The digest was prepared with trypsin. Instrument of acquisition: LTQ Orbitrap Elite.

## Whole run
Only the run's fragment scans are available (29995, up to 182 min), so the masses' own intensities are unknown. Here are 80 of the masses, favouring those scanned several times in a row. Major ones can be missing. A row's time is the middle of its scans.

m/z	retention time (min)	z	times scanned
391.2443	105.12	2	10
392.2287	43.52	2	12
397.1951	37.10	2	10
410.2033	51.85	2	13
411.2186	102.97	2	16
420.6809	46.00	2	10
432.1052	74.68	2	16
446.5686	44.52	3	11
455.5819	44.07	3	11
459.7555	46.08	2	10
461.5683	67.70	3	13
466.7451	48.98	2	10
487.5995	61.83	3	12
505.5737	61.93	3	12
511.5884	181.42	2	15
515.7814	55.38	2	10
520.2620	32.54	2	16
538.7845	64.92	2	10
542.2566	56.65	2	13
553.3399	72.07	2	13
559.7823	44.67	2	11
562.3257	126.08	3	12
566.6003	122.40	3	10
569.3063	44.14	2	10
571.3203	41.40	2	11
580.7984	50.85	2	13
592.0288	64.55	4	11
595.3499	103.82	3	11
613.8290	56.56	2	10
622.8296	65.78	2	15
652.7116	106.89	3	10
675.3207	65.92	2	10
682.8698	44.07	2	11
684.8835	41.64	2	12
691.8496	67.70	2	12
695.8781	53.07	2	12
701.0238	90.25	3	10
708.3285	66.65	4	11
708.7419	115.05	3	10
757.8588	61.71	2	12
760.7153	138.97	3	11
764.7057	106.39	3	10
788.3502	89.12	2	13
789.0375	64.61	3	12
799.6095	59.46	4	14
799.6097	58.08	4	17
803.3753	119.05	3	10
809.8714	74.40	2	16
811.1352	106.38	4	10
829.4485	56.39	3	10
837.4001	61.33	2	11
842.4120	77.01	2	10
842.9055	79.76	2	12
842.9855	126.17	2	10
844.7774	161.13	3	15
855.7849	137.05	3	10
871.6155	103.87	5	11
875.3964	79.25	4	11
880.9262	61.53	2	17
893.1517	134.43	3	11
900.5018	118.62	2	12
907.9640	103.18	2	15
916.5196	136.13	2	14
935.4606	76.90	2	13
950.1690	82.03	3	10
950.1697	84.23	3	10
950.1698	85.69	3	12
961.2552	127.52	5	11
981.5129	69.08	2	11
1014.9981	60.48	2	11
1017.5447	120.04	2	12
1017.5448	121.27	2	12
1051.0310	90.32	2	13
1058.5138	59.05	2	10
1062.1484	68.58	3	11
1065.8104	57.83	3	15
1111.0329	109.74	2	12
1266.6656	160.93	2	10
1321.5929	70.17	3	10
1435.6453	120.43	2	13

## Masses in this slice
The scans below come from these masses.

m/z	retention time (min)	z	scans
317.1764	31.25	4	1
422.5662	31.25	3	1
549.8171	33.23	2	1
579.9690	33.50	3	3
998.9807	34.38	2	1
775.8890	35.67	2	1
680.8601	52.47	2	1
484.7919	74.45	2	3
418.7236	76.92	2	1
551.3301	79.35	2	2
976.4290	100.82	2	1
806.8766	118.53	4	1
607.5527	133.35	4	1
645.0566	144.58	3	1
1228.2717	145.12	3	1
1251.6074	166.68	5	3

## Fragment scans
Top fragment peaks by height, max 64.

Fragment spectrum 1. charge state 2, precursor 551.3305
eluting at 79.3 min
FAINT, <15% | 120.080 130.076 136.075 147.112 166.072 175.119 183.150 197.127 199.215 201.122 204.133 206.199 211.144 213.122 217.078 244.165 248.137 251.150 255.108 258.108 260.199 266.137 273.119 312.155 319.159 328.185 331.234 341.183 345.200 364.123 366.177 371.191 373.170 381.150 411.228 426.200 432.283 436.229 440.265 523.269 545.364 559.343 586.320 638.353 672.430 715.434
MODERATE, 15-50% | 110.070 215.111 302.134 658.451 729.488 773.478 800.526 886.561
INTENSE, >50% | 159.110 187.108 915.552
Possible identities:
* SVDAALITAIK - secure
Matched peaks: y1 +K 147.112, y2 +I 260.199, y3 +A 331.234, y4 +T 432.283, y5 +I 545.364, y6 +L 658.451, y7 +A 729.488, y8 +A 800.526, y9 +D 915.552, b2 +SV 187.108, b3 +D 302.134, b4 +A 373.170, b5-H2O 426.200, int. DAA 258.108, int. DAAL 371.191

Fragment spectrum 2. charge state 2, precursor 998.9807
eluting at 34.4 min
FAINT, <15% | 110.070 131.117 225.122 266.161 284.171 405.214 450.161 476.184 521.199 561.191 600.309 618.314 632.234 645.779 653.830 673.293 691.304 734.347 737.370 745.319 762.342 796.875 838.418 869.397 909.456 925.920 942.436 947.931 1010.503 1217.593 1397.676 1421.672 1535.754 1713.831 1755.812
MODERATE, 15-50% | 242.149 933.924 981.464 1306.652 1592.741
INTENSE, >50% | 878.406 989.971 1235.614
Possible identities:
* IQYGNDAPQTATHSTQHK - secure
Matched peaks: y2 +HK 284.171, y5 +STQ 600.309, y6 +H 737.370, y7 +T 838.418, y8 +A 909.456, y9 +T 1010.503, y11 +PQ 1235.614, y11²⁺ 618.314, y12 +A 1306.652, y12²⁺ 653.830, y13 +D 1421.672, y15 +GN 1592.741, y15²⁺ 796.875, y16 +Y 1755.812, y16²⁺ 878.406, y17²⁺ +Q 942.436, b2 +IQ 242.149, b3 +Y 405.214, b6 +GND 691.304, b7 +A 762.342, b17²⁺ 925.920, y2-H2O 266.161, y11-H2O 1217.593, y16-H2O²⁺ 869.397, y17-NH3²⁺ 933.924, b2-NH3 225.122, b6-H2O 673.293, b7-NH3 745.319, a7 734.347, parent-H2O²⁺ 989.971, int. YGND 450.161, imm. H 110.070

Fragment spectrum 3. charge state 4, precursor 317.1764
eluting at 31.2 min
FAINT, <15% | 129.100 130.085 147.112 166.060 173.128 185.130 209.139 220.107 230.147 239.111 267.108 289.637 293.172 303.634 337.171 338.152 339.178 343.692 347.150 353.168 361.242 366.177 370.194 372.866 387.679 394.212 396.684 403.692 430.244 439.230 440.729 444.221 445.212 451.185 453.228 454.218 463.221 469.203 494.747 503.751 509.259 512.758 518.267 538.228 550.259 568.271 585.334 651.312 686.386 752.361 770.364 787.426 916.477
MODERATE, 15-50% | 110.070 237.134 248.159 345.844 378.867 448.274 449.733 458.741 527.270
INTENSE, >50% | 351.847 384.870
Possible identities:
* IVHETTHSLTK - secure
Matched peaks: y1 +K 147.112, y2 +T 248.159, y3 +L 361.242, y4 +S 448.274, y5 +H 585.334, y5²⁺ 293.172, y6 +T 686.386, y6²⁺ 343.692, y7 +T 787.426, y7²⁺ 394.212, y8 +E 916.477, y8²⁺ 458.741, y9²⁺ +H 527.270, y9³⁺ 351.847, y10³⁺ +V 384.870, b8²⁺ 453.228, y1-H2O 129.100, y1-NH3 130.085, y2-H2O 230.147, y8-H2O²⁺ 449.733, y9-H2O²⁺ 518.267, b8-H2O²⁺ 444.221, int. VH-CO 209.139, int. VH 237.134, int. TH 239.111, int. HE 267.108, int. VHE 366.177, int. THSL 439.230, int. HETT 469.203, imm. H 110.070

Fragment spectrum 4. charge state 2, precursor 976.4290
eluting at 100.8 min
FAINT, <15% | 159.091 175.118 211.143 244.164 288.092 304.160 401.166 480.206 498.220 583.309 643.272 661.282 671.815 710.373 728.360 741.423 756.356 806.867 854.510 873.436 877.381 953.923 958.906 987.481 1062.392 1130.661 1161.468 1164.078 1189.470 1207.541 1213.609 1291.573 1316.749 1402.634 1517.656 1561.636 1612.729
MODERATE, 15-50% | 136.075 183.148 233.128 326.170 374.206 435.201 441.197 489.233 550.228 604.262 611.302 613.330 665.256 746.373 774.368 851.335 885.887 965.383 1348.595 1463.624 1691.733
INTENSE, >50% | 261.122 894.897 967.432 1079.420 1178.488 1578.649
Possible identities:
* YPIDN[Deamidated]GIVNNWDDMER - secure
Matched peaks: y1 +R 175.118, y2 +E 304.160, y3 +M 435.201, y4 +D 550.228, y5 +D 665.256, y6 +W 851.335, y7 +N 965.383, y8 +N 1079.420, y9 +V 1178.488, y10 +I 1291.573, y11 +G 1348.595, y12 +N[Deamidated] 1463.624, y13 +D 1578.649, y14 +I 1691.733, y15²⁺ +P 894.897, b2 +YP 261.122, b3 +I 374.206, b4 +D 489.233, b5 +N[Deamidated] 604.262, b6 +G 661.282, b7 +I 774.368, b8 +V 873.436, b9 +N 987.481, b12 +NWD 1402.634, b13 +D 1517.656, y8-NH3 1062.392, y9-NH3 1161.468, y15-H2O²⁺ 885.887, b6-H2O 643.272, b7-H2O 756.356, a2 233.128, a7 746.373, int. PI-CO 183.148, int. PI 211.143, int. PID 326.170, int. IDN[Deamidated]G 401.166, int. PIDN[Deamidated] 441.197, int. PIDN[Deamidated]G 498.220, int. PIDN[Deamidated]GI 611.302, imm. Y 136.075, imm. W 159.091

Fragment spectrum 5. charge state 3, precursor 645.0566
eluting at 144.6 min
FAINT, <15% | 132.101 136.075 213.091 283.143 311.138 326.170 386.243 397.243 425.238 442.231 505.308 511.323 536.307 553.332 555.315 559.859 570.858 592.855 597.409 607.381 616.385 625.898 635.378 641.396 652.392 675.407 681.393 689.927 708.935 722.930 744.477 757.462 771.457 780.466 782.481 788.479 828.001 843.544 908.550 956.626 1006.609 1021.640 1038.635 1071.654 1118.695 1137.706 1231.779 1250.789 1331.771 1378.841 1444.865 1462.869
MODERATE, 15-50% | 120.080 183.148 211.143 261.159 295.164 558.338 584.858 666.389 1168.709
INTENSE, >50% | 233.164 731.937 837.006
Possible identities:
* FLPLPDLVKQKVLFYI - secure
Matched peaks: y1 +I 132.101, y2 +Y 295.164, y3 +F 442.231, y4 +L 555.315, y6 +KV 782.481, y8 +KQ 1038.635, y9 +V 1137.706, y10 +L 1250.789, y10²⁺ 625.898, y12 +PD 1462.869, y12²⁺ 731.937, y13²⁺ +L 788.479, y14²⁺ +P 837.006, y14³⁺ 558.338, b2 +FL 261.159, b12 1378.841, b12²⁺ 689.927, y12-H2O 1444.865, y12-H2O²⁺ 722.930, y14-H2O²⁺ 828.001, a2 233.164, int. LP-CO 183.148, int. LP 211.143, int. FY-CO 283.143, int. FY 311.138, int. LPD 326.170, int. PDLV 425.238, int. PLPDL 536.307, int. PDLVK 553.332, int. PLPDLV 635.378, int. PDLVKQ 681.393, imm. F 120.080, imm. Y 136.075

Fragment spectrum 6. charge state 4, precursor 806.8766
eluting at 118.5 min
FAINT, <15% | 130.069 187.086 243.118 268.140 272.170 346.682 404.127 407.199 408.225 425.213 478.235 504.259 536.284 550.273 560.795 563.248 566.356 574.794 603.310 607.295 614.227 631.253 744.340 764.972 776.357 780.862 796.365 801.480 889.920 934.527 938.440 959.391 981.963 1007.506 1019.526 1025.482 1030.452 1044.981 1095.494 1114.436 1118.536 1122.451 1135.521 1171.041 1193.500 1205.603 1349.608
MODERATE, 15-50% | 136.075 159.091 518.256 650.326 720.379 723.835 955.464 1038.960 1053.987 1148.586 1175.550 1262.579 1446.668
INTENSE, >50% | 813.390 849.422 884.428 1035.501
Possible identities:
* HQNNIIEKEM[Oxidation]ESQFMSNLNSIMDSLQK - outside chance
* HQNNIIEKEMESQFM[Oxidation]SNLNSIMDSLQK - outside chance
Matched peaks for the leading candidate: y9 1035.501, y9²⁺ 518.256, y10 +L 1148.586, y10²⁺ 574.794, b5 607.295, b6 +I 720.379, b7 +E 849.422, b7²⁺ 425.213, b15²⁺ 938.440, b17²⁺ +SN 1038.960, b18²⁺ +L 1095.494, b17-NH3²⁺ 1030.452

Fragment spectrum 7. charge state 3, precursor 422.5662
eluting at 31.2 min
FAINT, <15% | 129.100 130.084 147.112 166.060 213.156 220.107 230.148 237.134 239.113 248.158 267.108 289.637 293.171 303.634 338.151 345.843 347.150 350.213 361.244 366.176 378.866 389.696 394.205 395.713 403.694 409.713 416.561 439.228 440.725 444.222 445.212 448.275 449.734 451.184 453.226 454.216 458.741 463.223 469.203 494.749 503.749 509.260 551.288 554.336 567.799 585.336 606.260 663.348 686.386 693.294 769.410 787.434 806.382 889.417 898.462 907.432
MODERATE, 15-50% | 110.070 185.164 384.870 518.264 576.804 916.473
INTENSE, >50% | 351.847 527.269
Same neutral mass as scan 3, in a different charge state and at about the same time. Recurring here: that scan's y5²⁺, y6, y7, y8, y8²⁺, y9²⁺, y9³⁺ and y10³⁺.
Possible identities:
* IVHETTHSLTK - secure
Matched peaks: y1 +K 147.112, y2 +T 248.158, y3 +L 361.244, y4 +S 448.275, y5 +H 585.336, y5²⁺ 293.171, y6 +T 686.386, y7 +T 787.434, y8 +E 916.473, y8²⁺ 458.741, y9²⁺ +H 527.269, y9³⁺ 351.847, y10²⁺ +V 576.804, y10³⁺ 384.870, b2 +IV 213.156, b3 +H 350.213, b7²⁺ 409.713, b8²⁺ +S 453.226, y1-H2O 129.100, y1-NH3 130.084, y2-H2O 230.148, y7-H2O 769.410, y8-H2O 898.462, y8-H2O²⁺ 449.734, y9-H2O²⁺ 518.264, y10-H2O²⁺ 567.799, b6-H2O 663.348, b8-H2O²⁺ 444.222, b10-H2O²⁺ 551.288, a2 185.164, parent-H2O³⁺ 416.561, int. VH 237.134, int. TH 239.113, int. HE 267.108, int. VHE 366.176, int. THSL 439.228, int. HETT 469.203, imm. H 110.070

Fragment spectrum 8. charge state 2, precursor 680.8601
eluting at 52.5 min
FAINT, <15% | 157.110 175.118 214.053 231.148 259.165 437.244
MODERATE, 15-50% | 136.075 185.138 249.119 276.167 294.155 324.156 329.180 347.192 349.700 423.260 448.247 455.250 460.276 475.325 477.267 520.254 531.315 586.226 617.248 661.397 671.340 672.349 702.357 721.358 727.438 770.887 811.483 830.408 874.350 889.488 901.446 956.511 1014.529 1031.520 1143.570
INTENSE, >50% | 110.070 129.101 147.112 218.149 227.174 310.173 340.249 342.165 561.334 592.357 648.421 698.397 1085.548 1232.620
Possible identities:
* KFEDNPVAIEAK - secure
Matched peaks: y1 +K 147.112, y2 +A 218.149, y3 +E 347.192, y4 +I 460.276, y5 +A 531.315, y7 +PV 727.438, y9 +DN 956.511, y10 +E 1085.548, y11 +F 1232.620, b2 +KF 276.167, b7 830.408, b8 +A 901.446, b9 +I 1014.529, b10 +E 1143.570, y1-H2O 129.101, y3-H2O 329.180, b5-NH3 617.248, parent-NH3²⁺ 672.349

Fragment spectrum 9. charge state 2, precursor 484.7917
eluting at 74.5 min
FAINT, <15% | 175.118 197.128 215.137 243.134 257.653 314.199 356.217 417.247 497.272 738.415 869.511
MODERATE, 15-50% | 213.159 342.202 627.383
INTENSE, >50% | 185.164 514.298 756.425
Possible identities:
* VIEIPLER - secure
Matched peaks: y1 +R 175.118, y3 +LE 417.247, y4 +P 514.298, y4²⁺ 257.653, y5 +I 627.383, y5²⁺ 314.199, y6 +E 756.425, y7 +I 869.511, b2 +VI 213.159, b3 +E 342.202, y4-NH3 497.272, y6-H2O 738.415, a2 185.164, int. IE-CO 215.137, int. IE 243.134, int. IEI 356.217

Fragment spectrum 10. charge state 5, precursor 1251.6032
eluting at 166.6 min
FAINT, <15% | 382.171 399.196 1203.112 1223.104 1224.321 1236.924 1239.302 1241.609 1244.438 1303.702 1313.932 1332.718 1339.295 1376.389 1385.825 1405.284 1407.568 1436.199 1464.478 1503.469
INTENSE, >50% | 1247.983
Possible identities: not identified

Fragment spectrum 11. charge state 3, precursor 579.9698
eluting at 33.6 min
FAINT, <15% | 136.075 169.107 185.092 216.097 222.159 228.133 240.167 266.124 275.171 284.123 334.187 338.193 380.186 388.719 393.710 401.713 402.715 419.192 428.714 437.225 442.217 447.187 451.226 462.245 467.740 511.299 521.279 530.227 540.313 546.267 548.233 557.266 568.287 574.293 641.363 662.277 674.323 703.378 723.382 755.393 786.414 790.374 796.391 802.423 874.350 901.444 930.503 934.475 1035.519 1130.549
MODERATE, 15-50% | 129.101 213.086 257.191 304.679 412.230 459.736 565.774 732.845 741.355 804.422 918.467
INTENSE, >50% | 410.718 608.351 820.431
Possible identities:
* KKP[Oxidation]ADFTNPDPVHQK - uncertain
Matched peaks: y2 +QK 275.171, y3 +H 412.230, y4 +V 511.299, y5 +P 608.351, y5²⁺ 304.679, y6 +D 723.382, y7 +P 820.431, y7²⁺ 410.718, y8 +N 934.475, y8²⁺ 467.740, y9 +T 1035.519, y13²⁺ 741.355, b2²⁺ +KK 129.101, b6 703.378, b7 +T 804.422, b7²⁺ 402.715, b8 +N 918.467, b8²⁺ 459.736, b10 +PD 1130.549, b10²⁺ 565.774, b14²⁺ 796.391, y7-H2O 802.423, y7-H2O²⁺ 401.713, y13-NH3²⁺ 732.845, b2-NH3 240.167, b7-H2O 786.414, b7-H2O²⁺ 393.710, b8-NH3 901.444, b8-NH3²⁺ 451.226, b10-NH3²⁺ 557.266, parent-NH3³⁺ 574.293, int. P[Oxidation]A 185.092, int. PD 213.086, int. TN 216.097, int. HQ 266.124, int. PVH 334.187, int. P[Oxidation]ADF 447.187, int. PVHQ 462.245, int. PDPVH 546.267, int. P[Oxidation]ADFT 548.233, int. P[Oxidation]ADFTN 662.277, int. PDPVHQ 674.323

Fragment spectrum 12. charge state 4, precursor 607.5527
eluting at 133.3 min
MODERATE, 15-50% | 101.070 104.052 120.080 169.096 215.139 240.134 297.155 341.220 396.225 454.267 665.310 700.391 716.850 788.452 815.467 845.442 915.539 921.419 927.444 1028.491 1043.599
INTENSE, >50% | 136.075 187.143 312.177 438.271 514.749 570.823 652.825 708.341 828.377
Possible identities:
* TLGSIIDYMQYLTVYTHDHR as its M+1 isotope - secure
Matched peaks: y2 +HR 312.177, y5 +THD 665.310, y6 +Y 828.377, y7 +V 927.444, y8 +T 1028.491, y8²⁺ 514.749, y10²⁺ +YL 652.825, y11²⁺ +Q 716.850, y14²⁺ +DYM 921.419, b2 +TL 215.139, b7 700.391, y11-NH3²⁺ 708.341, b5-H2O 454.267, b8-H2O 845.442, a2 187.143, imm. Q 101.070, imm. M 104.052, imm. Y 136.075

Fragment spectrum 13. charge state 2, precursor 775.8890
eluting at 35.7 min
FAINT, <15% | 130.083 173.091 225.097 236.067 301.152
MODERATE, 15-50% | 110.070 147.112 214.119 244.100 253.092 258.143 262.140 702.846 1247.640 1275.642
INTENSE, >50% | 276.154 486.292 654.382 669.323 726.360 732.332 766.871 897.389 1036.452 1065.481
Possible identities:
* C[Trioxidation]RVNSAAFPAPIEK - outside chance
Matched peaks: y1 +K 147.112, y2 +E 276.154, y4 +PI 486.292, y6 +PA 654.382, b8 897.389, b10 +PA 1065.481, y2-H2O 258.143, parent-H2O²⁺ 766.871, int. VN 214.119, int. VNS 301.152

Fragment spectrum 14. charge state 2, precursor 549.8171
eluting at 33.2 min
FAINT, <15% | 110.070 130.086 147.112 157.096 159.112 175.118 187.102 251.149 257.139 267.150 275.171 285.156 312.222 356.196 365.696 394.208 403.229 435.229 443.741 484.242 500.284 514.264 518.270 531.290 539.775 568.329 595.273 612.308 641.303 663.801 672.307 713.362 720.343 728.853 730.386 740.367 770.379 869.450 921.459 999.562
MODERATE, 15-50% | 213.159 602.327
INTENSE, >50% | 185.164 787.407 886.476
Possible identities:
* VIVGQAQQQK - secure
Matched peaks: y1 +K 147.112, y2 +Q 275.171, y3 +Q 403.229, y4 +Q 531.290, y5 +A 602.327, y6 +Q 730.386, y6²⁺ 365.696, y7 +G 787.407, y7²⁺ 394.208, y8 +V 886.476, y8²⁺ 443.741, y9 +I 999.562, y9²⁺ 500.284, b2 +VI 213.159, y1-NH3 130.086, y4-NH3 514.264, y6-NH3 713.362, y7-NH3 770.379, y8-NH3 869.450, y8-NH3²⁺ 435.229, a2 185.164, int. VG 157.096, int. VGQ 285.156, int. VGQA 356.196

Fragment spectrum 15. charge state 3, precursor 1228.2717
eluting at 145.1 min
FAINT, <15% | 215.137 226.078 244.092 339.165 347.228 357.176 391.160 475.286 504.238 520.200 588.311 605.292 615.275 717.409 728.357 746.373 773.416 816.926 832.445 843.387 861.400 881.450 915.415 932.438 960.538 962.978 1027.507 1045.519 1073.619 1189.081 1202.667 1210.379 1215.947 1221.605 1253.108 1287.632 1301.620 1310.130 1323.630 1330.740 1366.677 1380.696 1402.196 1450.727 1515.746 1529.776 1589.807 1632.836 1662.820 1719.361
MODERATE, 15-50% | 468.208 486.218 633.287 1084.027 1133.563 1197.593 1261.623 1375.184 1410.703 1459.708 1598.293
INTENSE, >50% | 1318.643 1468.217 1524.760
Possible identities:
* ELNEFIDALNQQVNQYESSQQEIKDEIQSLK as its M+2 isotope - secure
Matched peaks: y3 +SLK 347.228, y4 +Q 475.286, y6 +EI 717.409, y7 +D 832.445, y8 +K 960.538, y9 +I 1073.619, y10 +E 1202.667, y13²⁺ +SQQ 773.416, y14 +S 1632.836, y14²⁺ 816.926, y15²⁺ +E 881.450, y16²⁺ +Y 962.978, y18²⁺ +NQ 1084.027, y19²⁺ +V 1133.563, y20²⁺ +Q 1197.593, y21²⁺ +Q 1261.623, y22²⁺ +N 1318.643, y23²⁺ +L 1375.184, y24²⁺ +A 1410.703, y25²⁺ +D 1468.217, y26²⁺ +I 1524.760, y27²⁺ +F 1598.293, y28²⁺ +E 1662.820, b3 +ELN 357.176, b4 +E 486.218, b5 +F 633.287, b6 +I 746.373, b7 +D 861.400, b8 +A 932.438, b9 +L 1045.519, b11 +NQ 1287.632, y20-NH3²⁺ 1189.081, y21-NH3²⁺ 1253.108, y22-NH3²⁺ 1310.130, y23-NH3²⁺ 1366.677, y24-NH3²⁺ 1402.196, y25-NH3²⁺ 1459.708, y26-H2O²⁺ 1515.746, b3-H2O 339.165, b4-H2O 468.208, b5-H2O 615.275, b6-H2O 728.357, b7-H2O 843.387, b8-NH3 915.415, b9-H2O 1027.507, a2 215.137, a5 605.292, parent-H2O³⁺ 1221.605, int. NE 244.092, int. NEF 391.160

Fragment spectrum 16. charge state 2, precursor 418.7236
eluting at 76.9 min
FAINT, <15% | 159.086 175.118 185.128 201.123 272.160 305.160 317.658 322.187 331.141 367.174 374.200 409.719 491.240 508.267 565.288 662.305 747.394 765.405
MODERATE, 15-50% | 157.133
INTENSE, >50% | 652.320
Possible identities:
* ALSGWFR - uncertain
* AISGWFR - uncertain
Matched peaks for the leading candidate: y1 +R 175.118, y2 +F 322.187, y3 +W 508.267, y4 +G 565.288, y5 +S 652.320, y6 +L 765.405, b2 +AL 185.128, b3 +S 272.160, y2-NH3 305.160, y3-NH3 491.240, y5-H2O²⁺ 317.658, y6-H2O 747.394, y6-H2O²⁺ 374.200, a2 157.133, parent-H2O²⁺ 409.719, int. LS 201.123, int. SGW 331.141

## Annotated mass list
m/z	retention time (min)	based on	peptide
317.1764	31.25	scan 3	IVHETTHSLTK
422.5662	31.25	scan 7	IVHETTHSLTK
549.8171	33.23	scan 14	VIVGQAQQQK
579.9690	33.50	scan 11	KKP[Oxidation]ADFTNPDPVHQK (uncertain)
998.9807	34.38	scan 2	IQYGNDAPQTATHSTQHK
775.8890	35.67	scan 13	C[Trioxidation]RVNSAAFPAPIEK (only a guess)
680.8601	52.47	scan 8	KFEDNPVAIEAK
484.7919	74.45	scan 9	VIEIPLER
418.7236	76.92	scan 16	ALSGWFR (I or L uncertain)
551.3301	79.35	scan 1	SVDAALITAIK
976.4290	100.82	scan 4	YPIDN[Deamidated]GIVNNWDDMER
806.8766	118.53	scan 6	HQNNIIEKEM[Oxidation]ESQFMSNLNSIMDSLQK (only a guess)
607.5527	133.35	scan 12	TLGSIIDYMQYLTVYTHDHR as its M+1 isotope
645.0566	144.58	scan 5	FLPLPDLVKQKVLFYI
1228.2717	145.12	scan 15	ELNEFIDALNQQVNQYESSQQEIKDEIQSLK as its M+2 isotope
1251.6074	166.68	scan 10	unlabelled